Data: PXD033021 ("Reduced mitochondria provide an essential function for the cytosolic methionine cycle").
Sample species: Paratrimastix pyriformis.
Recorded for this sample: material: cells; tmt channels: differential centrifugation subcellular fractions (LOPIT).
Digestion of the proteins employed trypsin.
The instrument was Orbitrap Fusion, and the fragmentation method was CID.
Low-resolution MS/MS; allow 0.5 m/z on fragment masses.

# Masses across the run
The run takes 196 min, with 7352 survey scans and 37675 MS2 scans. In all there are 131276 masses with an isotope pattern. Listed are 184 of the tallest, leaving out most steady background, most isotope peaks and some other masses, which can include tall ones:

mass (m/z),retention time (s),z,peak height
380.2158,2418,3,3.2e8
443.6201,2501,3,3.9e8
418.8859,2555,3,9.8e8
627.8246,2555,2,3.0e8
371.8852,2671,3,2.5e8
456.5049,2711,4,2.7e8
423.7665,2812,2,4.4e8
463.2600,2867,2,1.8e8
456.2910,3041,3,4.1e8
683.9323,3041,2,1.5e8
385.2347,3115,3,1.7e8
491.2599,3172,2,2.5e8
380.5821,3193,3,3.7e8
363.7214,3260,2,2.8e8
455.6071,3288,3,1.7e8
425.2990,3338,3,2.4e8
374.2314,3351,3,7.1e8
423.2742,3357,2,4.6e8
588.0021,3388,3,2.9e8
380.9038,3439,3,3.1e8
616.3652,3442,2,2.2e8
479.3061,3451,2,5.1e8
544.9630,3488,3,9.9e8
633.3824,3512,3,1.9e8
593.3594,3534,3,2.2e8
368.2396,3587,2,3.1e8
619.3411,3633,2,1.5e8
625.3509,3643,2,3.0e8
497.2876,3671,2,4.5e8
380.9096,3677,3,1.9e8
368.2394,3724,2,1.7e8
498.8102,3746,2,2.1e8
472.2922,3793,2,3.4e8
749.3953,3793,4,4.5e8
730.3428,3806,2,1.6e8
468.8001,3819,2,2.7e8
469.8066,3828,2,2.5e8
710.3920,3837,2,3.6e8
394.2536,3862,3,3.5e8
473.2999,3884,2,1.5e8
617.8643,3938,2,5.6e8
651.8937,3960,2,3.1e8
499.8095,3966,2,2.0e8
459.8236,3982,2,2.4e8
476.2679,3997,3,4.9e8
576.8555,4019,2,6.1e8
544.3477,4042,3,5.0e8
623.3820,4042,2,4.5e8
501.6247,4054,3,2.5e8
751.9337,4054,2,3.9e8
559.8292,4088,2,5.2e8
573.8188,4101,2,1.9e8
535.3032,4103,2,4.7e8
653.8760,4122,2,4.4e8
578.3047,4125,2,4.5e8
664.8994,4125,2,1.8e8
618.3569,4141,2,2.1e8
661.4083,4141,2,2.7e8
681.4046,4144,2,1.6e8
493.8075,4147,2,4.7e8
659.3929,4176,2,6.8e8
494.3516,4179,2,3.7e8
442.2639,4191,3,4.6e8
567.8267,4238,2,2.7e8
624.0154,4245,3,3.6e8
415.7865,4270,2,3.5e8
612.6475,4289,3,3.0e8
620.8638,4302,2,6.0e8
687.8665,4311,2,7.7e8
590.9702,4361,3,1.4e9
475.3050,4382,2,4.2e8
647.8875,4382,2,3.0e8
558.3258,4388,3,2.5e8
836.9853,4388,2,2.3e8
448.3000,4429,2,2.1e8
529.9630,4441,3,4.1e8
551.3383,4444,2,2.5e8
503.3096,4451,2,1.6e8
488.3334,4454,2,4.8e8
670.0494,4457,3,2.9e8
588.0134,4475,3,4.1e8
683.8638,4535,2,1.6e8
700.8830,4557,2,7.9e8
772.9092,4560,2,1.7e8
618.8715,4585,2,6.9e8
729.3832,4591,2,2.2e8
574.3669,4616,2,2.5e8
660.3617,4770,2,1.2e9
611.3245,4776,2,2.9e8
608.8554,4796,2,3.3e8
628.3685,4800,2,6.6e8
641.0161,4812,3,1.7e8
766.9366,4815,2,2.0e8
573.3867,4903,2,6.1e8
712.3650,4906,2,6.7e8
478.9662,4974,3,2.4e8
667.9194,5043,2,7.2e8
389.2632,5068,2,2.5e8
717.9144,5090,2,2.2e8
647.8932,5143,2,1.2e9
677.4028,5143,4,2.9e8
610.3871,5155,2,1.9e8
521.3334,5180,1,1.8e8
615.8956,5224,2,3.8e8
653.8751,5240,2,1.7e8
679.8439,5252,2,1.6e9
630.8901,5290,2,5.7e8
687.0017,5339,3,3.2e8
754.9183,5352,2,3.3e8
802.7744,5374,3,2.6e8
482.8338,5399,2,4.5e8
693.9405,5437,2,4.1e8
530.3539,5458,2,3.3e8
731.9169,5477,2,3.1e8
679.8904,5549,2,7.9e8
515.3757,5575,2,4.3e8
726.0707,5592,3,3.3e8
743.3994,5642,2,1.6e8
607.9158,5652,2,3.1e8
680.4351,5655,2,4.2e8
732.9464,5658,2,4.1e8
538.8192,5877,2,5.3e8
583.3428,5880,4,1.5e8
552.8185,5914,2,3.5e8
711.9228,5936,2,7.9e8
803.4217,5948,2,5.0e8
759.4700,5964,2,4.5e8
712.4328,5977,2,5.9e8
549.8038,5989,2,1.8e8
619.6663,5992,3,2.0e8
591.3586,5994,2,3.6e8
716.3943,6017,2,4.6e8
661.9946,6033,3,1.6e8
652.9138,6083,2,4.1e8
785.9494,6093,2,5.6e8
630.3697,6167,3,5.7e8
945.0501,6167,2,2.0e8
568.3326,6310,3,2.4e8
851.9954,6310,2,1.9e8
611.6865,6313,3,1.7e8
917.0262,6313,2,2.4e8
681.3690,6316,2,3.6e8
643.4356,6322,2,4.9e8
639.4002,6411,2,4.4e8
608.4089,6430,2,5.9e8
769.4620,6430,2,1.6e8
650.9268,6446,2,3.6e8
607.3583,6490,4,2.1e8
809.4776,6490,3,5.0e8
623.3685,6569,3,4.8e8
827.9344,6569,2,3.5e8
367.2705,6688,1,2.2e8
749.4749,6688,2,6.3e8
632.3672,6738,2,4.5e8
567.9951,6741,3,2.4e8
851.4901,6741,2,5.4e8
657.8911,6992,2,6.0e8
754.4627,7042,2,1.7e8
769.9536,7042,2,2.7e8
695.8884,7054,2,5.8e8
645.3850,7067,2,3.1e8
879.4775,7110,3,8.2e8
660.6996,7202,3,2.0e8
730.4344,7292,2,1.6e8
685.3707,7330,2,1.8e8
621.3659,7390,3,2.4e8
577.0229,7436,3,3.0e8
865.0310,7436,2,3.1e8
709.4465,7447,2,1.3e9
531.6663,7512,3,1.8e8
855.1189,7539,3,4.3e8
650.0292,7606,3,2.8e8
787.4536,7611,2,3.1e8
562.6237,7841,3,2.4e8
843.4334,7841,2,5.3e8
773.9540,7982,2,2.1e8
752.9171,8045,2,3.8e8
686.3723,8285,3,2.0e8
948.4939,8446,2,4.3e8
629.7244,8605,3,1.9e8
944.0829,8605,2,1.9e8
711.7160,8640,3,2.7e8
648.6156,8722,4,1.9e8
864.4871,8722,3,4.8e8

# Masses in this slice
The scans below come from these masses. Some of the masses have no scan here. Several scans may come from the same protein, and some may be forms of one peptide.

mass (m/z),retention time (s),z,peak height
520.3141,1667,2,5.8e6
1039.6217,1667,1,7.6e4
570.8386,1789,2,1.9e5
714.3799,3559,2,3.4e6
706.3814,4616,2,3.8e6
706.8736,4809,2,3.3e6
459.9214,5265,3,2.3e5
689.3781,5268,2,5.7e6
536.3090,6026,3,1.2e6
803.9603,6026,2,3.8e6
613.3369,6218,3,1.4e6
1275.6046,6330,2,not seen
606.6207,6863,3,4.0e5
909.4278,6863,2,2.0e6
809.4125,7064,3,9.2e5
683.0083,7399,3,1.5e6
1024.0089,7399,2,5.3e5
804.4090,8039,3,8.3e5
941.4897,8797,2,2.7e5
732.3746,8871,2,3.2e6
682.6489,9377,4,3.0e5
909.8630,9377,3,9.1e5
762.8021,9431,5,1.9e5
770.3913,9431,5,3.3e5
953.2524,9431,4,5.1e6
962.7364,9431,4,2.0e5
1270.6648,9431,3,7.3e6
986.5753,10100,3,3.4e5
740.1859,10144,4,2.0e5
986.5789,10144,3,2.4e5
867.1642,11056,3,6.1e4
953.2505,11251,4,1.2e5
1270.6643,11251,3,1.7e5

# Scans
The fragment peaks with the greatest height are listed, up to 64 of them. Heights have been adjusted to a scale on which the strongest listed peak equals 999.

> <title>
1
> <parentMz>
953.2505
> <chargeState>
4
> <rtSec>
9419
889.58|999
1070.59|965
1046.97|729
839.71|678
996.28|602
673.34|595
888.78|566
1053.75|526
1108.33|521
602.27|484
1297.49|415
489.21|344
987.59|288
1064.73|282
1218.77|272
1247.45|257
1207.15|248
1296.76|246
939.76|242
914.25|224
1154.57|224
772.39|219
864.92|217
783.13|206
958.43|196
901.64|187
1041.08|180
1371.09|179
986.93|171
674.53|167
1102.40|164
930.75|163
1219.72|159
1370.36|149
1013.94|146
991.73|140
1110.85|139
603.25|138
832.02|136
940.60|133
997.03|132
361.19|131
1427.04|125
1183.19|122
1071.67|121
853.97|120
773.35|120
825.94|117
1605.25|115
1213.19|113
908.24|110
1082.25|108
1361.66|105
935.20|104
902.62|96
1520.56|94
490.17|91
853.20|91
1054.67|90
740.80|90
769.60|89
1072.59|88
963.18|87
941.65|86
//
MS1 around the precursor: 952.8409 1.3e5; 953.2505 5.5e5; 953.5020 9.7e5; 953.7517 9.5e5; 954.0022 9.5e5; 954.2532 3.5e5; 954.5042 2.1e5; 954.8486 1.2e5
Peak annotations:
361.19: y3 +DAR
489.21: y4 +Q
602.27: y5 +I
673.34: y6 +A
772.39: y7 +V
958.43: y9 +GE
1218.77: y11 +FL
853.20: y17++
783.13: b13++
839.71: b14++ +I
888.78: b15++ +V
939.76: b16++ +T
996.28: b17++ +L
1053.75: b18++ +D
1082.25: b19++ +G
1110.85: b20++ +G
1154.57: b21++ +S
1247.45: b23++ +GE
1296.76: b24++ +V
1370.36: b25++ +F
1427.04: b26++ +L
1605.25: b30++
901.64: y18-H2O++ or y8
490.17: y4 13C
603.25: y5 13C
674.53: y6 13C
773.35: y7 13C
1219.72: y11 13C
Matches:
  [TMT6plex]-ITLPDGTHLGNTDIVTLDGGSGEVFLGEVAIQDAR, 99%
From: Pyruvate, phosphate dikinase (PPDK, A0SNX6)

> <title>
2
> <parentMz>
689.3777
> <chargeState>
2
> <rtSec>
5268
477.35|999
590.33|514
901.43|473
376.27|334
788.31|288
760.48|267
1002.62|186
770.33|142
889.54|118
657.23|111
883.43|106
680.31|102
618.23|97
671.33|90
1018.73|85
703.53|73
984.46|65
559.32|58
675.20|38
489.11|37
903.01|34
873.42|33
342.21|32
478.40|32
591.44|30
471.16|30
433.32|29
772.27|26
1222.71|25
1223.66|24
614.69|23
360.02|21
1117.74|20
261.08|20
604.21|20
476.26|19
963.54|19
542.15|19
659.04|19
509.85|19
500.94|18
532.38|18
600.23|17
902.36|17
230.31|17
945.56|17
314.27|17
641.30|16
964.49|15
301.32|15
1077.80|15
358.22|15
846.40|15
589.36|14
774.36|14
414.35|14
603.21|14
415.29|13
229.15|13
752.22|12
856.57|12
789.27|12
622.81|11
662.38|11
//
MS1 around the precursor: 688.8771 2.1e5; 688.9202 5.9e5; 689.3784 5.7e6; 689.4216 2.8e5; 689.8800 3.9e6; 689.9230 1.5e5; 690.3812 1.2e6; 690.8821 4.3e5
Peak annotations:
376.27: y1 +K[TMT6plex]
477.35: y2 +T
590.33: y3 +I
703.53: y4 +L
760.48: y5 +G
889.54: y6 +E
1018.73: y7 +E
1117.74: y8 +V
559.32: y8++
261.08: b2 +EM
360.02: b3 +V
489.11: b4 +E
618.23: b5 +E
675.20: b6 +G
788.31: b7 +L
901.43: b8 +I
1002.62: b9 +T
342.21: b3-H2O
471.16: b4-H2O
657.23: b6-H2O
770.33: b7-H2O
883.43: b8-H2O
984.46: b9-H2O
873.42: a8
680.31: p-H2O++
478.40: y2 13C
591.44: y3 13C
789.27: b7 13C
902.36: b8 13C
Matches:
  EMVEEGLITK[TMT6plex], 99%
From: Pyruvate, phosphate dikinase (PPDK, A0SNX6)

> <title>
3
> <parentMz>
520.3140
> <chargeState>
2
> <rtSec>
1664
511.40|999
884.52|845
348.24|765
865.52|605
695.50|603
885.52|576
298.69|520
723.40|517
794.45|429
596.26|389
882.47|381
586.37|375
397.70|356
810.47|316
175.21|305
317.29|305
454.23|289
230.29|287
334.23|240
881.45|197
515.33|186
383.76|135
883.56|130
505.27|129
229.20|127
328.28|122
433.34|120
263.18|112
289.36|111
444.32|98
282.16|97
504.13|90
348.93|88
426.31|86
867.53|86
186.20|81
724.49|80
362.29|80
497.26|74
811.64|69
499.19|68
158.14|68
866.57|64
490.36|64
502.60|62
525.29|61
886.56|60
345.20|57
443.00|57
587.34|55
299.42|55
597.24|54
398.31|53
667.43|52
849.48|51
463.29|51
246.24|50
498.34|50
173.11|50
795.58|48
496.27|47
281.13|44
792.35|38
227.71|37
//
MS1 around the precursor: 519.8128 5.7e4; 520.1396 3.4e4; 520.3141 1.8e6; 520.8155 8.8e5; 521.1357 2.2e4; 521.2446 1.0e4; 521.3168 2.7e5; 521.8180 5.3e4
Peak annotations:
175.21: y1 +R
246.24: y2 +A
345.20: y3 +V
444.32: y4 +V
515.33: y5 +A
586.37: y6 +A
723.40: y7 +H
362.29: y7++
317.29: b1 +[TMT6plex]-S
454.23: b2 +H
525.29: b3 +A
596.26: b4 +A
298.69: b4++
695.50: b5 +V
348.24: b5++
794.45: b6 +V
397.70: b6++
865.52: b7 +A
433.34: b7++
158.14: y1-NH3
229.20: y2-NH3
328.28: y3-NH3
426.31: a2
497.26: a3
667.43: a5
511.40: p-H2O++
587.34: y6 13C
597.24: b4 13C
724.49: y7 13C
795.58: b6 13C
866.57: b7 13C
Matches:
  [TMT6plex]-SHAAVVAR, 99%
From: Pyruvate, phosphate dikinase (PPDK, A0SNX6)

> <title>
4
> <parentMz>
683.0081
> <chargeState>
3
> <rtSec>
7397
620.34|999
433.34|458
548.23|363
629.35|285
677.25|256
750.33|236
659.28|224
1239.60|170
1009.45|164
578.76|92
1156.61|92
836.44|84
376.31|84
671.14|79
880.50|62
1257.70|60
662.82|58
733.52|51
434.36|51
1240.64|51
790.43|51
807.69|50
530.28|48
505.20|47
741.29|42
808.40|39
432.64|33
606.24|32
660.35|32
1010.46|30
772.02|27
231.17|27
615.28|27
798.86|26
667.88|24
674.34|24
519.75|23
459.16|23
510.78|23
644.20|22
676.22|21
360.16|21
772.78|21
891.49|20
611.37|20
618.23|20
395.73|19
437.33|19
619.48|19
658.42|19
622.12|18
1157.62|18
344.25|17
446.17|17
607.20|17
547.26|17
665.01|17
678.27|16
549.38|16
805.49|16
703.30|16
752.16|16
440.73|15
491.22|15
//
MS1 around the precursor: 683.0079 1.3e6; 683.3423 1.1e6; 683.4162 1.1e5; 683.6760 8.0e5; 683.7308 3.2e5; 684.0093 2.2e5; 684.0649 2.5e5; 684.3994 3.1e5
Peak annotations:
376.31: y1 +K[TMT6plex]
433.34: y2 +G
548.23: y3 +D
790.43: y5 +IE
891.49: y6 +T
519.75: y7++ +F
733.52: b4
880.50: b5 +F
1009.45: b6 +E
505.20: b6++
1156.61: b7 +F
578.76: b7++
1257.70: b8 +T
629.35: b8++
750.33: b10++ +IE
530.28: y3-H2O
659.28: y4-H2O
510.78: y7-H2O++
1239.60: b8-H2O
620.34: b8-H2O++
798.86: b11-H2O++
434.36: y2 13C
549.38: y3 13C
1010.46: b6 13C
1157.62: b7 13C
1240.64: b8-H2O 13C
Matches:
  [TMT6plex]-EMQDFEFTIEDGK[TMT6plex], 99%
From: Pyruvate, phosphate dikinase (PPDK, A0SNX6)

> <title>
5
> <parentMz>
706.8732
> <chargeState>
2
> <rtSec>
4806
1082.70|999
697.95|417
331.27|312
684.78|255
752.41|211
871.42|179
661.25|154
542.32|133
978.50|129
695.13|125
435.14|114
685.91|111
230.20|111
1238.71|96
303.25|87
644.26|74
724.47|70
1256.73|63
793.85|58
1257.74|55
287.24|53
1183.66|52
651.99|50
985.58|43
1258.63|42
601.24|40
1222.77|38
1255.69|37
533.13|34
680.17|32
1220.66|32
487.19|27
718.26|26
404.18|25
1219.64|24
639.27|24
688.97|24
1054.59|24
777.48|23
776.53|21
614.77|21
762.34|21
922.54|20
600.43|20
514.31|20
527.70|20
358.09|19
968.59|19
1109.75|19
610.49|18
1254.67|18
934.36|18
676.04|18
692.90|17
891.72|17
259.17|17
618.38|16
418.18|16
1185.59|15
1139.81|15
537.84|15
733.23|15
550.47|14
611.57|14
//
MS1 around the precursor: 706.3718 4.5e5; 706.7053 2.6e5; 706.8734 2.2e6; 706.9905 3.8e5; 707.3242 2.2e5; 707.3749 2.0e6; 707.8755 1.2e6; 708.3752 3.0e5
Peak annotations:
435.14: y3 +MER
661.25: y5 +PQ[Deamidated]
871.42: y7 +PI
985.58: y8 +N
1082.70: y9 +P
542.32: b3 +[TMT6plex]-TPN
639.27: b4 +P
752.41: b5 +I
978.50: b7 +PQ[Deamidated]
1238.71: b9 +ME
644.26: y5-NH3
1220.66: b9-H2O
303.25: a1
514.31: a3
724.47: a5
331.27: b1 or y5++
697.95: p-H2O++
Matches:
  [TMT6plex]-TPNPIPQ[Deamidated]MER, 98%
From: Pyruvate, phosphate dikinase (PPDK, A0SNX6)

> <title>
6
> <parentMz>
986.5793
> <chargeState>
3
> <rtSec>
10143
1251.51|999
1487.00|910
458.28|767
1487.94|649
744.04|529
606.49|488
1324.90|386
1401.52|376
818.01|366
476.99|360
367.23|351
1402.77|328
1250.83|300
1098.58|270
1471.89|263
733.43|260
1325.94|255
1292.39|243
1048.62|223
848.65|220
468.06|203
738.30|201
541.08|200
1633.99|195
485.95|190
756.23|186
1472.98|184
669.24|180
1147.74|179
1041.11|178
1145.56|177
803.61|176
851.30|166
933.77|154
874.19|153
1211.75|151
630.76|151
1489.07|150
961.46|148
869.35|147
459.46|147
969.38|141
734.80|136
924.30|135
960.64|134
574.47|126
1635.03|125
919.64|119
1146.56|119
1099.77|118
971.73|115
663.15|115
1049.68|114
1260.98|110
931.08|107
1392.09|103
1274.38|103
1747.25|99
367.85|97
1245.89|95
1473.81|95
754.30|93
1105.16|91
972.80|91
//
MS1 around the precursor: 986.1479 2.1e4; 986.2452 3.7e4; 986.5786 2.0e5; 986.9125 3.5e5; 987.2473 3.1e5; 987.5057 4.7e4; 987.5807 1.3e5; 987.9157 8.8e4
Peak annotations:
733.43: y2 +K[TMT6plex]K[TMT6plex]
367.23: y2++
848.65: y3 +D
919.64: y4 +A
1048.62: y5 +E
1147.74: y6 +V
574.47: y6++
1487.00: y9 +PQ[Deamidated]L
744.04: y9++
1633.99: y10 +F
874.19: y11++ +L
1145.56: y16++
1250.83: y18++ +PN
458.28: b2 +[TMT6plex]-ID
485.95: b7++
1098.58: b8 +Q
1211.75: b9 +L
606.49: b9++
1324.90: b10 +L
663.15: b10++
1471.89: b11 +F
459.46: b2 13C
1049.68: y5 13C
1099.77: b8 13C
1325.94: b10 13C
1472.98: b11 13C
1487.94: y9 13C
1635.03: y10 13C
Matches:
  [TMT6plex]-IDPNSLTQLLFPQ[Deamidated]LVEADK[TMT6plex]K[TMT6plex], 98%
From: Pyruvate, phosphate dikinase (PPDK, A0SNX6)

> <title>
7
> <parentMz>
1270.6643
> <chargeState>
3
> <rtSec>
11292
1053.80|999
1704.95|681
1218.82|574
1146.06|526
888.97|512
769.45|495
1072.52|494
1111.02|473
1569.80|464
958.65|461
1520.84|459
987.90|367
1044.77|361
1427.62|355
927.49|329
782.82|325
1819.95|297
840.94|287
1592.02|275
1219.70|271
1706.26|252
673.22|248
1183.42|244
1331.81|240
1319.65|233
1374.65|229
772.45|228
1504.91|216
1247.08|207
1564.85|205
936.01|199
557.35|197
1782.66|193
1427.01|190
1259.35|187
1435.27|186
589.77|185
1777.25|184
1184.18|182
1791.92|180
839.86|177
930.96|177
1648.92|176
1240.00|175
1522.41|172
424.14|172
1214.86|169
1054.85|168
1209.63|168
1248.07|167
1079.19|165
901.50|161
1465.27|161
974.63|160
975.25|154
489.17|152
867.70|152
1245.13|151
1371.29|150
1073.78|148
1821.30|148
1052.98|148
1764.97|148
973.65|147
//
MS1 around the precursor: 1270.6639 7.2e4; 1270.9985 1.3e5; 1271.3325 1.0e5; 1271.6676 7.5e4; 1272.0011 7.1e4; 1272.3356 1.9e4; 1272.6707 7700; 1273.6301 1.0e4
The same neutral mass as scan 1, in a different charge state, but 31 min later. Shared peaks include scan 1's b20++, b23++, b26++, y4, y6, y7, y9 and y11.
Peak annotations:
489.17: y4
673.22: y6 +AI
772.45: y7 +V
901.50: y8 +E
958.65: y9 +G
1218.82: y11 +FL
1704.95: y17
1819.95: y18 +D
557.35: b3 +[TMT6plex]-ITL
769.45: b5 +PD
927.49: b7 +GT
589.77: b9++ +HL
1564.85: b13
782.82: b13++
839.86: b14++ +I
888.97: b15++ +V
1053.80: b18++ +TLD
1111.02: b20++ +GG
1247.08: b23++ +SGE
1427.01: b26++ +VFL
1569.80: b29++ +GEV
1331.81: b11-NH3
1044.77: b18-H2O++
1219.70: y11 13C
Matches:
  [TMT6plex]-ITLPDGTHLGNTDIVTLDGGSGEVFLGEVAIQDAR, 99%
From: Pyruvate, phosphate dikinase (PPDK, A0SNX6)

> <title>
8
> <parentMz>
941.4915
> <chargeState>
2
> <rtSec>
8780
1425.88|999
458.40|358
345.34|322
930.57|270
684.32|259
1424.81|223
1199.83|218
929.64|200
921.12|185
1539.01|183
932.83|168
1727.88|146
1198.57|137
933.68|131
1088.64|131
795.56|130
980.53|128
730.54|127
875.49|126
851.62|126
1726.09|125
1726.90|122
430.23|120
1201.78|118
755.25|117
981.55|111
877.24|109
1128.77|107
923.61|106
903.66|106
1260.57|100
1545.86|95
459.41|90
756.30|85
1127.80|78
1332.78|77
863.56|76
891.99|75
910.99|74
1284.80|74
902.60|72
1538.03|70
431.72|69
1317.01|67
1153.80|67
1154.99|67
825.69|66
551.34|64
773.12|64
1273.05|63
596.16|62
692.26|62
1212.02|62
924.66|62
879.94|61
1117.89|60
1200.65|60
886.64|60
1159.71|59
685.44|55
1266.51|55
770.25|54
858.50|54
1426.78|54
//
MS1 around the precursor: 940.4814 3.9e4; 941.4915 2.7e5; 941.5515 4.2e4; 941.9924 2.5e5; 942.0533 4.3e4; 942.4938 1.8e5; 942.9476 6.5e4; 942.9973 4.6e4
Peak annotations:
551.34: y4
795.56: y6 +LM
923.61: y7 +Q
980.53: y8 +G
1127.80: y9 +F
1198.57: y10 +A
1424.81: y12 +PE
1538.03: y13 +L
345.34: b1 +[TMT6plex]-D
458.40: b2 +L
684.32: b4 +PE
755.25: b5 +A
902.60: b6 +F
430.23: a2
932.83: p-H2O++
459.41: b2 13C
685.44: b4 13C
924.66: y7 13C
Matches:
  [TMT6plex]-DLPEAFGQLMNVYR, 99%
From: Pyruvate, phosphate dikinase (PPDK, A0SNX6)

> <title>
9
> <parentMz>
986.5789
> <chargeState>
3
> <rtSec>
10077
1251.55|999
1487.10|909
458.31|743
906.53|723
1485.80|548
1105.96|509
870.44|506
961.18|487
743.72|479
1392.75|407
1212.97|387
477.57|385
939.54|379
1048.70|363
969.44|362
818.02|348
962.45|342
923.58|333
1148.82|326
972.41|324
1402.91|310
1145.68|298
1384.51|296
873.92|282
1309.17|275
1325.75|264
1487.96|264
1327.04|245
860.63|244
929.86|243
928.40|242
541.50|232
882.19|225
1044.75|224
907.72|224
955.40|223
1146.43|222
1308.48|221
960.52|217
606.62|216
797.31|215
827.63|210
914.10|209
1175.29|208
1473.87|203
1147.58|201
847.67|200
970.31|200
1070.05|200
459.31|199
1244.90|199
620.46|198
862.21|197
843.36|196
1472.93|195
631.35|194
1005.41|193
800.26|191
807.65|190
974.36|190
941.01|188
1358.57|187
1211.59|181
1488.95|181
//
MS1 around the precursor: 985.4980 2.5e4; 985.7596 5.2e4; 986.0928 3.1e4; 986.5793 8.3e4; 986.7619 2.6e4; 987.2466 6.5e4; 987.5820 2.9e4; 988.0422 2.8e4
The same precursor as scan 6. A modification may sit on another residue here, which would move the fragments between the two sites. Recurring here: scan 6's b2, y5, y9++ and y11++.
Peak annotations:
1048.70: y5
1485.80: y9
743.72: y9++
873.92: y11++ +LF
1044.75: y14++ +TQL
1308.48: y19++
458.31: b2 +[TMT6plex]-ID
870.44: b6
1325.75: b10
1472.93: b11 +F
459.31: b2 13C
1473.87: b11 13C
Matches:
  [TMT6plex]-IDPN[Deamidated]SLTQLLFPQLVEADK[TMT6plex]K[TMT6plex], 80%
  [TMT6plex]-IDPNSLTQ[Deamidated]LLFPQLVEADK[TMT6plex]K[TMT6plex], 10%
The site of the modification is ambiguous.
From: Pyruvate, phosphate dikinase (PPDK, A0SNX6)

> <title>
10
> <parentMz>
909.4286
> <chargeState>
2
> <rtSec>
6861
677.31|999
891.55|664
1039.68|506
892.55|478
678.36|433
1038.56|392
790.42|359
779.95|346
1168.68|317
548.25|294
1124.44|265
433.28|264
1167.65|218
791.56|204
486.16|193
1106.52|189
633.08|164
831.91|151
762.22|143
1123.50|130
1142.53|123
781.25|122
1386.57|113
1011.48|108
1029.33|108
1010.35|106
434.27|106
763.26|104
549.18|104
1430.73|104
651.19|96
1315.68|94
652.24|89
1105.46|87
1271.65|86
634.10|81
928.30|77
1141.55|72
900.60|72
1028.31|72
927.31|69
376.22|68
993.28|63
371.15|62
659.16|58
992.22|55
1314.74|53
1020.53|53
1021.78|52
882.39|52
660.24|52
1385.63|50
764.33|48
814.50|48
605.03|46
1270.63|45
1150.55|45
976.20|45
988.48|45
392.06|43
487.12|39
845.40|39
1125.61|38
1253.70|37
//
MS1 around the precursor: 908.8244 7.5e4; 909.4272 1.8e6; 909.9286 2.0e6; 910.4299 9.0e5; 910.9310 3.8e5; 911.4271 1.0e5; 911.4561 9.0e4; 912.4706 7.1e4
Against scan 4, the neutral mass is about 229.16 Da lighter. Shared peaks include scan 4's y1, y2, y3, y5 and y6. Moved by the same mass: that scan's b5 to 651.19, b7 to 927.31, b8 to 1028.31.
Peak annotations:
376.22: y1 +K[TMT6plex]
433.28: y2 +G
548.25: y3 +D
677.31: y4 +E
790.42: y5 +I
891.55: y6 +T
1038.56: y7 +F
1167.65: y8 +E
1314.74: y9 +F
651.19: b5
927.31: b7 +EF
1028.31: b8 +T
1141.55: b9 +I
1270.63: b10 +E
1385.63: b11 +D
1020.53: y7-H2O
1150.55: y8-NH3
371.15: b3-H2O
486.16: b4-H2O
633.08: b5-H2O
762.22: b6-H2O
1010.35: b8-H2O
1123.50: b9-H2O
1124.44: b9-NH3
900.60: p-H2O++
434.27: y2 13C
549.18: y3 13C
678.36: y4 13C
791.56: y5 13C
892.55: y6 13C
1125.61: b9-NH3 13C
Matches:
  EMQDFEFTIEDGK[TMT6plex], 99%
From: Pyruvate, phosphate dikinase (PPDK, A0SNX6)

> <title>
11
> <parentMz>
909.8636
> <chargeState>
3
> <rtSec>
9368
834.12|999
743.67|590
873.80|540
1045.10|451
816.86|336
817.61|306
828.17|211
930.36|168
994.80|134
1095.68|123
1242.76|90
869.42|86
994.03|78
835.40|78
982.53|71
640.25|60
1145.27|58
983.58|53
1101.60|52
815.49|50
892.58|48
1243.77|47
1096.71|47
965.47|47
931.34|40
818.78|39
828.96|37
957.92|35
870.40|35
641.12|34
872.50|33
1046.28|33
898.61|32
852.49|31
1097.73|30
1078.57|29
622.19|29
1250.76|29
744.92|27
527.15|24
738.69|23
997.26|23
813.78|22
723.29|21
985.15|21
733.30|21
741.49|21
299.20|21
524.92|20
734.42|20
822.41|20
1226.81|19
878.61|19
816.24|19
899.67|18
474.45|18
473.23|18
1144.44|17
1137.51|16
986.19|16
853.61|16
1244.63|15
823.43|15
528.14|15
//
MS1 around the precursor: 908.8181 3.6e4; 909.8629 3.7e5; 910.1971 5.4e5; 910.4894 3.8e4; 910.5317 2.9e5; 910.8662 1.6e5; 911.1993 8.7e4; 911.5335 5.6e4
Peak annotations:
524.92: y5++
743.67: y9++
816.86: y10++ +F
873.80: y11++ +L
930.36: y12++ +L
994.03: y13++ +Q
1045.10: y14++ +T
834.12: y18+++
527.15: b5
640.25: b6 +L
741.49: b7 +T
869.42: b8 +Q
982.53: b9 +L
1095.68: b10 +L
723.29: b7-H2O
852.49: b8-NH3
965.47: b9-NH3
828.17: y18-H2O+++ or y18-NH3+++
1242.76: b11 or y7-H2O
853.61: b8-NH3 13C
870.40: b8 13C
983.58: b9 13C
1096.71: b10 13C
Matches:
  IDPNSLTQLLFPQLVEADK[TMT6plex]K[TMT6plex], 99%
From: Pyruvate, phosphate dikinase (PPDK, A0SNX6)

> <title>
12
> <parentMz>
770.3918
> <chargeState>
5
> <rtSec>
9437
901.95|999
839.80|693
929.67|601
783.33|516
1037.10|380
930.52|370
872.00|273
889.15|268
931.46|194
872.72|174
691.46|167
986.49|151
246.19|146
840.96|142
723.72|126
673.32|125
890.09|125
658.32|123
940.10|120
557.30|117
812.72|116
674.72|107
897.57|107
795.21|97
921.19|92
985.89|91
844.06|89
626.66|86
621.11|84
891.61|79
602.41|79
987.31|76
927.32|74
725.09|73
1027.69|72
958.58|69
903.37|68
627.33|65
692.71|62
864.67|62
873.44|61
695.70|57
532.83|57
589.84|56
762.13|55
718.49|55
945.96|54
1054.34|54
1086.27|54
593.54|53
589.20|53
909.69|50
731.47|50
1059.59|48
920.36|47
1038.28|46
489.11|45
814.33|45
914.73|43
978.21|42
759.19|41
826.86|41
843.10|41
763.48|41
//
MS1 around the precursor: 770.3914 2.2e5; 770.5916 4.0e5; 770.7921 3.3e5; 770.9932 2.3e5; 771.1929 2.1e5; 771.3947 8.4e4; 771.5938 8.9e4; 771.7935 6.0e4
Relative to scan 1, this peptide measures about 37.95 Da heavier. The peaks in common include scan 1's b13++, b14++, b15++, y4, y5, y6 and y9. Shifted by that mass, divided by the ion's charge: that scan's y17++ to 872.00.
Peak annotations:
246.19: y2 +AR
489.11: y4 +QD
602.41: y5 +I
673.32: y6 +A
958.58: y9 +GEV
872.00: y17++
929.67: y18++ +D
985.89: y19++ +L
1086.27: y21++ +VT
557.30: b3 +[TMT6plex]-ITL
532.83: b8++
674.72: b11++ +LGN
783.33: b13++ +TD
839.80: b14++ +I
889.15: b15++ +V
Matches:
  [TMT6plex]-ITLPDGTHLGNTDIVTLDGGSGEVFLGEVAIQDAR + a calcium ion in place of two protons (+37.947 Da) (site open), 90%
From: Pyruvate, phosphate dikinase (PPDK, A0SNX6)

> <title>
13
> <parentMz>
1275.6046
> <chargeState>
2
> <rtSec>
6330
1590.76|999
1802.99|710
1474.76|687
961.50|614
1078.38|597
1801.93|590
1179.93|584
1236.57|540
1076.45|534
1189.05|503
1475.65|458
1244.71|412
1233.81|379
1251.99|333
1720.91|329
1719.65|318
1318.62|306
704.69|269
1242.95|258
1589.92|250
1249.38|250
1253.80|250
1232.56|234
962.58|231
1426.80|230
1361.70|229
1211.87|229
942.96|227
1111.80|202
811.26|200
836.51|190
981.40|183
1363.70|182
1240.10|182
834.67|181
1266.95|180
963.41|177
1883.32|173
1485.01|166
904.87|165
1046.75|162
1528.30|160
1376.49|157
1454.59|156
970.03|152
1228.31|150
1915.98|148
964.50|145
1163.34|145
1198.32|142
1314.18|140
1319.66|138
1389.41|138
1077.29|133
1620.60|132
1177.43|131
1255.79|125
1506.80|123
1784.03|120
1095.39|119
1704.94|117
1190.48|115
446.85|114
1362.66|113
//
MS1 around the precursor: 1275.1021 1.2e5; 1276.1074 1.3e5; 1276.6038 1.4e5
Peak annotations:
1232.56: y12
1361.70: y13 +E
1474.76: y14 +I
1589.92: y15 +D
1704.94: y16 +D
1801.93: y17 +P
981.40: y18++ +C[Carbamidomethyl]
961.50: b6
1076.45: b7 +D
1318.62: b9 +IE
1506.80: b11 +GM
1620.60: b12 +N
1719.65: b13 +V
1266.95: p-H2O++
962.58: b6 13C
1077.29: b7 13C
1319.66: b9 13C
1362.66: y13 13C
1475.65: y14 13C
1802.99: y17 13C
Matches:
  [TMT6plex]-EETC[Carbamidomethyl]PDDIEGMNVSQGIVTAR, 99%
From: Pyruvate, phosphate dikinase (PPDK, A0SNX6)

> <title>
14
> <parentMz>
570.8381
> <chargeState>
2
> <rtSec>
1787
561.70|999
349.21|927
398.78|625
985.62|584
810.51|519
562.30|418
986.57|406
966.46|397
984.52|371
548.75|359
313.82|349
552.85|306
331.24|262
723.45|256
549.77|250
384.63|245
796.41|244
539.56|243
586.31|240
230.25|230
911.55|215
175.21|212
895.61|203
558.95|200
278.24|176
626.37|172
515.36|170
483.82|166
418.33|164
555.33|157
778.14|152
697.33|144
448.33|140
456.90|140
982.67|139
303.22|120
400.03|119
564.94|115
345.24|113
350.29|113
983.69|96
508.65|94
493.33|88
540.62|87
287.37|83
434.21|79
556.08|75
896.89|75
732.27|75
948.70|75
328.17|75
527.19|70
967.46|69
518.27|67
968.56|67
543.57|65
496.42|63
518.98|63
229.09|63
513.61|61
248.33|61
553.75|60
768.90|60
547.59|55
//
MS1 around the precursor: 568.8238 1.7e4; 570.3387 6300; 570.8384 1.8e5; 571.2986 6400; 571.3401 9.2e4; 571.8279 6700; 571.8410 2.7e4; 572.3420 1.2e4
Against scan 3, the neutral mass is about 101.05 Da heavier. Recurring here: scan 3's y1, y3, y5, y6 and y7. Shifted by that mass, divided by the ion's charge: that scan's b1 to 418.33 (b2 here), b2 to 555.33 (b3 here), b3 to 626.37 (b4 here), b4 to 697.33 (b5 here), b4++ to 349.21 (b5++ here).
Peak annotations:
175.21: y1 +R
345.24: y3 +VA
515.36: y5 +AV
586.31: y6 +A
723.45: y7 +H
810.51: y8 +S
331.24: b1 +[TMT6plex]-T
418.33: b2 +S
555.33: b3 +H
626.37: b4 +A
313.82: b4++
697.33: b5 +A
349.21: b5++
796.41: b6 +V
398.78: b6++
895.61: b7 +V
966.46: b8 +A
229.09: y2-NH3
328.17: y3-NH3
948.70: b8-H2O
303.22: a1
527.19: a3
561.70: p-H2O++
967.46: b8 13C
Matches:
  [TMT6plex]-TSHAAVVAR, 99%
From: Pyruvate, phosphate dikinase (PPDK, A0SNX6)

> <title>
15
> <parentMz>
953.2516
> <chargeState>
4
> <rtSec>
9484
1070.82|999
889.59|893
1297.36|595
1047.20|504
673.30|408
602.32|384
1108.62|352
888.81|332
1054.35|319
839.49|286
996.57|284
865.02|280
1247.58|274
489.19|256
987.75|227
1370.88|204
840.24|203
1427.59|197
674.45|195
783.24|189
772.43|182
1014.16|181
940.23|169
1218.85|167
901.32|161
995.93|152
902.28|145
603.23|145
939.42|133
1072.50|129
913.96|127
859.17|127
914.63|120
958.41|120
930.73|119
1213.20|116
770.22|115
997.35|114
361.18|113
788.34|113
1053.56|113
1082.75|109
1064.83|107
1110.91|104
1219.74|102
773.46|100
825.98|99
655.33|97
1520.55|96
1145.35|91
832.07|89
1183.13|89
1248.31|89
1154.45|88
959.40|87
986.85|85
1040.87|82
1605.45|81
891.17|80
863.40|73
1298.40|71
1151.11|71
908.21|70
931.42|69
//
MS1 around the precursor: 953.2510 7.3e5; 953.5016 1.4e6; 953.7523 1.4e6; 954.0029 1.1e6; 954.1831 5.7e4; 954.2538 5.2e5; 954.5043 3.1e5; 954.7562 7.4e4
The same precursor as scan 1. Shared peaks include that scan's b21++, b23++, y3, y4, y5, y6, y7 and y9.
Peak annotations:
361.18: y3 +DAR
489.19: y4 +Q
602.32: y5 +I
673.30: y6 +A
772.43: y7 +V
958.41: y9 +GE
839.49: b14++
888.81: b15++ +V
939.42: b16++ +T
1110.91: b20++
1154.45: b21++ +S
1247.58: b23++ +GE
655.33: y6-H2O
901.32: y8 or y18-H2O++
995.93: b17++ or y29+++
1053.56: b18++ or y10-H2O
603.23: y5 13C
674.45: y6 13C
773.46: y7 13C
959.40: y9 13C
Matches:
  [TMT6plex]-ITLPDGTHLGNTDIVTLDGGSGEVFLGEVAIQDAR, 99%
From: Pyruvate, phosphate dikinase (PPDK, A0SNX6)

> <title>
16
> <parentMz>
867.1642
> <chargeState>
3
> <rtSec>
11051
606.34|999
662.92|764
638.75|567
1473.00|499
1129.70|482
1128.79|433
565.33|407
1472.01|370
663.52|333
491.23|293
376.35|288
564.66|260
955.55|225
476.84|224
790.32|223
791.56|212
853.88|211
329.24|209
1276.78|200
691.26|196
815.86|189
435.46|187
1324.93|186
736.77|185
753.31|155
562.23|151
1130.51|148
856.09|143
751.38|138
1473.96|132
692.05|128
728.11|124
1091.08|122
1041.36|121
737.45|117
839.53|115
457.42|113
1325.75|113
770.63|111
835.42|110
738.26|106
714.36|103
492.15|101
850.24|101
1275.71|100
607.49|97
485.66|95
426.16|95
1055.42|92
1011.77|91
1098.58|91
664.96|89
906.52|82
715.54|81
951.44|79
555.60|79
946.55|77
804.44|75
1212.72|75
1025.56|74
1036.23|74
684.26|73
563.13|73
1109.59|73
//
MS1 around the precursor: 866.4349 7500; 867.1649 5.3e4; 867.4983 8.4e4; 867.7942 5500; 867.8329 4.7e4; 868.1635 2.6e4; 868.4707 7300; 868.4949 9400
Relative to scan 6, this peptide measures about 358.25 Da lighter. Shared peaks include that scan's b8, b9++, b10, b10++ and b11. Moved by the same mass: scan 6's y9 to 1128.79 (y8 here), y10 to 1275.71 (y9 here).
Peak annotations:
376.35: y1 +K[TMT6plex]
491.23: y2 +D
562.23: y3 +A
691.26: y4 +E
790.32: y5 +V
1128.79: y8 +PQL
1275.71: y9 +F
638.75: y9++
751.38: y11++ +LL
815.86: y12++ +Q
555.60: b3 +[TMT6plex]-IDP
1098.58: b8
606.34: b9++ +L
1324.93: b10 +L
662.92: b10++
1472.01: b11 +F
736.77: b11++
955.55: b15++
1055.42: b17++ +EA
492.15: y2 13C
563.13: y3 13C
1325.75: b10 13C
Matches:
  [TMT6plex]-IDPNSLTQLLFPQLVEADK[TMT6plex], 99%
From: Pyruvate, phosphate dikinase (PPDK, A0SNX6)

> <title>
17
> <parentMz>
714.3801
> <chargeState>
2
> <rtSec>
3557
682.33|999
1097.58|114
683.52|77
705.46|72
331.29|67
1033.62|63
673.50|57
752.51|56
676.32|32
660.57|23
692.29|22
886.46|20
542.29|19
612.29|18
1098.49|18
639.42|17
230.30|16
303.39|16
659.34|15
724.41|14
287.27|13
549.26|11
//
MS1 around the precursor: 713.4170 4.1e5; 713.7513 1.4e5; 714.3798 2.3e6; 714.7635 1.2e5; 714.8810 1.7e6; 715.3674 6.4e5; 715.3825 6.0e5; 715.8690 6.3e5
Compared with scan 5, the neutral mass is about 15.01 Da heavier. The peaks in common include scan 5's b4 and b5. Moved by the same mass: that scan's y5 to 676.32, y7 to 886.46, y9 to 1097.58.
Peak annotations:
676.32: y5
886.46: y7 +PI
1097.58: y9 +PN
331.29: b1 +[TMT6plex]-T
639.42: b4 +PNP
752.51: b5 +I
659.34: y5-NH3
705.46: p-H2O++
1098.49: y9 13C
Matches:
  [TMT6plex]-TPNPIPQM[Oxidation]ER, 90%
From: Pyruvate, phosphate dikinase (PPDK, A0SNX6)

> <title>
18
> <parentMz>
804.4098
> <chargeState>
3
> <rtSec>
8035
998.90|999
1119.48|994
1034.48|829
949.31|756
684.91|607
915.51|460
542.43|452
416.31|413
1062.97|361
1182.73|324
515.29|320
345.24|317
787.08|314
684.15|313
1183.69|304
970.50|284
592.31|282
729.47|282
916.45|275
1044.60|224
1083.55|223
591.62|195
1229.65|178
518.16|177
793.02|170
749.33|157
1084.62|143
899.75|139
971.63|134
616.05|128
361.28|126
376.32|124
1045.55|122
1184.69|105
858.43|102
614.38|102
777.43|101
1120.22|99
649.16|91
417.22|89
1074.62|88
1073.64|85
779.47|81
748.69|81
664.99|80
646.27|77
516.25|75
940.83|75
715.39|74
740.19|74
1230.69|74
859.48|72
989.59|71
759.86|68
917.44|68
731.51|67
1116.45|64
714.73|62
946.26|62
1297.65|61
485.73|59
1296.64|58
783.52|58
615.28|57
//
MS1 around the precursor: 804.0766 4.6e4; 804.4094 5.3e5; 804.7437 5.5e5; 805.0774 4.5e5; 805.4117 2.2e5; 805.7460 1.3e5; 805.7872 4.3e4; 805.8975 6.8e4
Peak annotations:
345.24: y3 +GIR
416.31: y4 +A
515.29: y5 +V
614.38: y6 +V
729.47: y7 +D
858.43: y8 +E
915.51: y9 +G
1044.60: y10 +Q[Deamidated]
1229.65: y12 +NA
664.99: y13++ +V
361.28: b1 +[TMT6plex]-M
970.50: b6
485.73: b6++
1083.55: b7 +L
542.43: b7++
1182.73: b8 +V
1296.64: b9 +N
684.15: b10++ +A
749.33: b11++ +Q[Deamidated]
777.43: b12++ +G
899.75: b14++ +ED
949.31: b15++ +V
998.90: b16++ +V
1034.48: b17++ +A
1062.97: b18++ +G
1119.48: b19++ +I
989.59: b16-H2O++
779.47: a5
417.22: y4 13C
516.25: y5 13C
859.48: y8 13C
916.45: y9 13C
971.63: b6 13C
1045.55: y10 13C
1084.62: b7 13C
1183.69: b8 13C
1230.69: y12 13C
Matches:
  [TMT6plex]-MPYGEYLVNAQ[Deamidated]GEDVVAGIR, 80%
  [TMT6plex]-MPYGEYLVN[Deamidated]AQGEDVVAGIR, 20%
The site of the modification is ambiguous.
From: Pyruvate, phosphate dikinase (PPDK, A0SNX6)

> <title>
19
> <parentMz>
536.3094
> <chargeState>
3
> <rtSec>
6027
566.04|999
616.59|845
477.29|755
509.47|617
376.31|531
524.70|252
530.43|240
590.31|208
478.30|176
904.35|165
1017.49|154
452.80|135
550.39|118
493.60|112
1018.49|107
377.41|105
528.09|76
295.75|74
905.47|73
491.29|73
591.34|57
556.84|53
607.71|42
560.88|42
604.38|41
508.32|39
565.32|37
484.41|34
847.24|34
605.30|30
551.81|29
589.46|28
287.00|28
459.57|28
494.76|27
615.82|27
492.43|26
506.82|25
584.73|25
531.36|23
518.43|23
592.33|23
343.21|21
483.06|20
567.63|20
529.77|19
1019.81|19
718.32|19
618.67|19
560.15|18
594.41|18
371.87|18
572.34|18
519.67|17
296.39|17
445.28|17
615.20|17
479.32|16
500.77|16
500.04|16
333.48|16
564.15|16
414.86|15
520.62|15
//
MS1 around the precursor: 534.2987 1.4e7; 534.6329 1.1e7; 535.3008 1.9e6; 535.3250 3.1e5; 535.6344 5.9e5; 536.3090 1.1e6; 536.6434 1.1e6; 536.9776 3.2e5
Relative to scan 2, the neutral mass is about 229.17 Da heavier. The peaks in common include that scan's y1, y2 and y3. Shifted by that mass: that scan's b5 to 847.24, b6 to 904.35, b7 to 1017.49.
Peak annotations:
376.31: y1 +K[TMT6plex]
477.29: y2 +T
590.31: y3 +I
847.24: b5
904.35: b6 +G
452.80: b6++
1017.49: b7 +L
509.47: b7++
566.04: b8++ +I
616.59: b9++ +T
550.39: y8-H2O++
556.84: b8-H2O++
530.43: p-H2O+++
377.41: y1 13C
478.30: y2 13C
591.34: y3 13C
905.47: b6 13C
Matches:
  [TMT6plex]-EMVEEGLITK[TMT6plex], 99%
From: Pyruvate, phosphate dikinase (PPDK, A0SNX6)

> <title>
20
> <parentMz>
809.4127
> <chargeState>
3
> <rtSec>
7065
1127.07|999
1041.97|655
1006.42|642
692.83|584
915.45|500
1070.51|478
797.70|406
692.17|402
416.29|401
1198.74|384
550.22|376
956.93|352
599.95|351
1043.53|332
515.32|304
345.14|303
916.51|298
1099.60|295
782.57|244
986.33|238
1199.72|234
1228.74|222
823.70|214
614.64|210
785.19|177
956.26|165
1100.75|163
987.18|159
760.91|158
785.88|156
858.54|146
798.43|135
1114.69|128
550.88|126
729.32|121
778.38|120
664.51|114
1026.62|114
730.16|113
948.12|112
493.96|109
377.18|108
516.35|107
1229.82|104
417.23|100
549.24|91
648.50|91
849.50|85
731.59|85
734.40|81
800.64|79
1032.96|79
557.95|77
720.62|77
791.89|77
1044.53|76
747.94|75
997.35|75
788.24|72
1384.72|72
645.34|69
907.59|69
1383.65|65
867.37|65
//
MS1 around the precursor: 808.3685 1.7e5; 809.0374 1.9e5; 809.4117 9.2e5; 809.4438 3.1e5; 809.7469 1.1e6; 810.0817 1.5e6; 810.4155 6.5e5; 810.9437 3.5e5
Peak annotations:
345.14: y3 +GIR
416.29: y4 +A
515.32: y5 +V
729.32: y7 +DV
858.54: y8 +E
915.45: y9 +G
1043.53: y10 +Q
1114.69: y11 +A
557.95: y11++
1228.74: y12 +N
664.51: y13++ +V
867.37: y16++ +EYL
377.18: b1 +[TMT6plex]-M[Oxidation]
986.33: b6
493.96: b6++
1099.60: b7 +L
1198.74: b8 +V
599.95: b8++
1383.65: b10 +NA
692.83: b10++
785.19: b12++ +QG
849.50: b13++ +E
956.93: b15++ +DV
1006.42: b16++ +V
1041.97: b17++ +A
1070.51: b18++ +G
614.64: y6 or y12++
417.23: y4 13C
516.35: y5 13C
916.51: y9 13C
987.18: b6 13C
1044.53: y10 13C
1100.75: b7 13C
1199.72: b8 13C
1229.82: y12 13C
Matches:
  [TMT6plex]-M[Oxidation]PYGEYLVNAQGEDVVAGIR, 99%
From: Pyruvate, phosphate dikinase (PPDK, A0SNX6)

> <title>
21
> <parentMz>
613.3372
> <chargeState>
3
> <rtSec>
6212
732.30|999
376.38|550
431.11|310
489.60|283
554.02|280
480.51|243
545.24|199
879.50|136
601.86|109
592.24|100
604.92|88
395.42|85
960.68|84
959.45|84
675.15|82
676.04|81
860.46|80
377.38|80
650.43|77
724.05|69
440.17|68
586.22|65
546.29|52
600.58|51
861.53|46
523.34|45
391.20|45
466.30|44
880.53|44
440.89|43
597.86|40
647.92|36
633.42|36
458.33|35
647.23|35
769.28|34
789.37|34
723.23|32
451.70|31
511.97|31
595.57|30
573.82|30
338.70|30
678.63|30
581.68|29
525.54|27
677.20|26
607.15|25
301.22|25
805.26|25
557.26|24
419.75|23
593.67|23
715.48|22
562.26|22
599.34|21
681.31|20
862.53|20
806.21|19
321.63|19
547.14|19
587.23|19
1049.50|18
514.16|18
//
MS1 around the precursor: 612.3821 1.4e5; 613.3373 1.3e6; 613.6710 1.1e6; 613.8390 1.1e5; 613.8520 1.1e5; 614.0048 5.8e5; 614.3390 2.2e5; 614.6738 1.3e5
Peak annotations:
376.38: y1 +K[TMT6plex]
732.30: y4 +DQL
879.50: y5 +M[Oxidation]
1049.50: y7 +AV
525.54: y7++
301.22: b1 +[TMT6plex]-A
545.24: b3 +PF
789.37: b5 +PM[Oxidation]
395.42: b5++
860.46: b6 +A
431.11: b6++
959.45: b7 +V
480.51: b7++
554.02: b8++ +M[Oxidation]
675.15: b10++ +DQ
489.60: y2 or y6++
377.38: y1 13C
546.29: b3 13C
880.53: y5 13C
Matches:
  [TMT6plex]-APFPM[Oxidation]AVM[Oxidation]DQLK[TMT6plex], 99%
From: Pyruvate, phosphate dikinase (PPDK, A0SNX6)

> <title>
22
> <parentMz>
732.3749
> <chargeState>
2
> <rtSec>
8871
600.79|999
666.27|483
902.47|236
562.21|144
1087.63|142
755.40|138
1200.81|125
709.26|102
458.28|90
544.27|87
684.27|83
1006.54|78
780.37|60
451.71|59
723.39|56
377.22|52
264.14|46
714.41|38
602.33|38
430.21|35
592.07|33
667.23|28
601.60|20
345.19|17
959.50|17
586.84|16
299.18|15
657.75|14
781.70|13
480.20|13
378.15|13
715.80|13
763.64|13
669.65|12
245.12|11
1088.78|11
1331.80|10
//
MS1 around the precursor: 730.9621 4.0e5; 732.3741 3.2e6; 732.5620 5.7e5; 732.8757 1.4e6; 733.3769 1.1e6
Against scan 8, this peptide measures about 418.23 Da lighter. The peaks in common include scan 8's b1, b2, b4, b5 and b6. Moved by the same mass: that scan's y6 to 377.22 (y3 here), y8 to 562.21 (y5 here), y9 to 709.26 (y6 here), y10 to 780.37 (y7 here), y12 to 1006.54 (y9 here).
Peak annotations:
264.14: y2 +MN
377.22: y3 +L
562.21: y5 +GQ
709.26: y6 +F
780.37: y7 +A
1006.54: y9 +PE
345.19: b1 +[TMT6plex]-D
458.28: b2 +L
684.27: b4 +PE
755.40: b5 +A
902.47: b6 +F
959.50: b7 +G
1087.63: b8 +Q
1200.81: b9 +L
544.27: y5-H2O
666.27: b4-H2O
430.21: a2
723.39: p-H2O++
378.15: y3 13C
667.23: b4-H2O 13C
1088.78: b8 13C
Matches:
  [TMT6plex]-DLPEAFGQLMN, 99%
From: Pyruvate, phosphate dikinase (PPDK, A0SNX6)

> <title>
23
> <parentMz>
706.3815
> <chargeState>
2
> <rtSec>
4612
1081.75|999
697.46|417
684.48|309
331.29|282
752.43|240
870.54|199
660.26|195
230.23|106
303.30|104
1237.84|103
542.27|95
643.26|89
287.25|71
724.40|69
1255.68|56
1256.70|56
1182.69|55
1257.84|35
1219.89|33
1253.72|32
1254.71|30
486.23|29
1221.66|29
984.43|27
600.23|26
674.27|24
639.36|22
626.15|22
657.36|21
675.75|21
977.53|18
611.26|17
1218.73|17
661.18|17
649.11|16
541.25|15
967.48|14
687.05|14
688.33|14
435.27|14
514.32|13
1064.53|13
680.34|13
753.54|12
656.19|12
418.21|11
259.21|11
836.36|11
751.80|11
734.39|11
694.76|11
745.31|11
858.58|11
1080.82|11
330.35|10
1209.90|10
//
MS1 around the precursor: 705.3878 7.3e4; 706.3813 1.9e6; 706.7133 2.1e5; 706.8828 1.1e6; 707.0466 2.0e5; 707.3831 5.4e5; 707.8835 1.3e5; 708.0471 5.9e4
Relative to scan 5, this peptide measures about 0.98 Da lighter. Shared peaks include scan 5's b3, b4 and b5.
Peak annotations:
660.26: y5
870.54: y7 +PI
984.43: y8 +N
1081.75: y9 +P
331.29: b1 +[TMT6plex]-T
542.27: b3 +PN
639.36: b4 +P
752.43: b5 +I
1237.84: b9
287.25: y2-NH3
643.26: y5-NH3
303.30: a1
724.40: a5
697.46: p-H2O++
661.18: y5 13C
753.54: b5 13C
Matches:
  [TMT6plex]-TPNPIPQMER, 99%
From: Pyruvate, phosphate dikinase (PPDK, A0SNX6)

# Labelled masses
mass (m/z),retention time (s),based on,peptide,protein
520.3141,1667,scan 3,[TMT6plex]-SHAAVVAR,PPDK
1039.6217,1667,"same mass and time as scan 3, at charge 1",[TMT6plex]-SHAAVVAR,PPDK
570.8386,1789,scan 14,[TMT6plex]-TSHAAVVAR,PPDK
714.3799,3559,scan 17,[TMT6plex]-TPNPIPQM[Oxidation]ER,PPDK
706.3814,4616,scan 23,[TMT6plex]-TPNPIPQMER,PPDK
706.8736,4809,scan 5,[TMT6plex]-TPNPIPQ[Deamidated]MER,PPDK
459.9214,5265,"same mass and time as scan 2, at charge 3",EMVEEGLITK[TMT6plex],PPDK
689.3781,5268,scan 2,EMVEEGLITK[TMT6plex],PPDK
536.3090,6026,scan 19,[TMT6plex]-EMVEEGLITK[TMT6plex],PPDK
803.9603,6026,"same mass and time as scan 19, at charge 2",[TMT6plex]-EMVEEGLITK[TMT6plex],PPDK
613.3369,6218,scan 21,[TMT6plex]-APFPM[Oxidation]AVM[Oxidation]DQLK[TMT6plex],PPDK
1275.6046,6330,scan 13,[TMT6plex]-EETC[Carbamidomethyl]PDDIEGMNVSQGIVTAR,PPDK
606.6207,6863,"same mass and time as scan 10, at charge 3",EMQDFEFTIEDGK[TMT6plex],PPDK
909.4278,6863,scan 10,EMQDFEFTIEDGK[TMT6plex],PPDK
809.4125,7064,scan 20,[TMT6plex]-M[Oxidation]PYGEYLVNAQGEDVVAGIR,PPDK
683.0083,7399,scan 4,[TMT6plex]-EMQDFEFTIEDGK[TMT6plex],PPDK
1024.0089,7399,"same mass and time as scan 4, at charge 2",[TMT6plex]-EMQDFEFTIEDGK[TMT6plex],PPDK
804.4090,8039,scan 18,[TMT6plex]-MPYGEYLVNAQ[Deamidated]GEDVVAGIR (site uncertain),PPDK
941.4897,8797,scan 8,[TMT6plex]-DLPEAFGQLMNVYR,PPDK
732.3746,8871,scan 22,[TMT6plex]-DLPEAFGQLMN,PPDK
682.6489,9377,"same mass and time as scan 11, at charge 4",IDPNSLTQLLFPQLVEADK[TMT6plex]K[TMT6plex],PPDK
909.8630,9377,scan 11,IDPNSLTQLLFPQLVEADK[TMT6plex]K[TMT6plex],PPDK
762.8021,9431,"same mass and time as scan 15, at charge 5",[TMT6plex]-ITLPDGTHLGNTDIVTLDGGSGEVFLGEVAIQDAR,PPDK
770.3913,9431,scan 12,"[TMT6plex]-ITLPDGTHLGNTDIVTLDGGSGEVFLGEVAIQDAR, carrying a calcium ion in place of two protons (+37.947 Da) at an undetermined site",PPDK
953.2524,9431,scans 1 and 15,[TMT6plex]-ITLPDGTHLGNTDIVTLDGGSGEVFLGEVAIQDAR,PPDK
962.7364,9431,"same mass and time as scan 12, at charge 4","[TMT6plex]-ITLPDGTHLGNTDIVTLDGGSGEVFLGEVAIQDAR plus a calcium ion in place of two protons (+37.947 Da), site not determined",PPDK
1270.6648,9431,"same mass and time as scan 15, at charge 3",[TMT6plex]-ITLPDGTHLGNTDIVTLDGGSGEVFLGEVAIQDAR,PPDK
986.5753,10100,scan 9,[TMT6plex]-IDPN[Deamidated]SLTQLLFPQLVEADK[TMT6plex]K[TMT6plex] (site uncertain),PPDK
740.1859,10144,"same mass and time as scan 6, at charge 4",[TMT6plex]-IDPNSLTQLLFPQ[Deamidated]LVEADK[TMT6plex]K[TMT6plex],PPDK
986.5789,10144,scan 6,[TMT6plex]-IDPNSLTQLLFPQ[Deamidated]LVEADK[TMT6plex]K[TMT6plex],PPDK
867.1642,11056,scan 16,[TMT6plex]-IDPNSLTQLLFPQLVEADK[TMT6plex],PPDK
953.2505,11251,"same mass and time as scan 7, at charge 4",[TMT6plex]-ITLPDGTHLGNTDIVTLDGGSGEVFLGEVAIQDAR,PPDK
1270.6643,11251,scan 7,[TMT6plex]-ITLPDGTHLGNTDIVTLDGGSGEVFLGEVAIQDAR,PPDK

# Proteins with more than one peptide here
- Scans 1, 2, 3, 4, 5, 6, 7, 8, 9, 10, 11, 12, 13, 14, 15, 16, 17, 18, 19, 20, 21, 22 and 23: 13 peptides of Pyruvate, phosphate dikinase (PPDK, A0SNX6). These scans cover residues 188-199, 261-304, 312-324, 346-355, 362-381, 423-443, 447-455 and 477-511 of its 878 residues.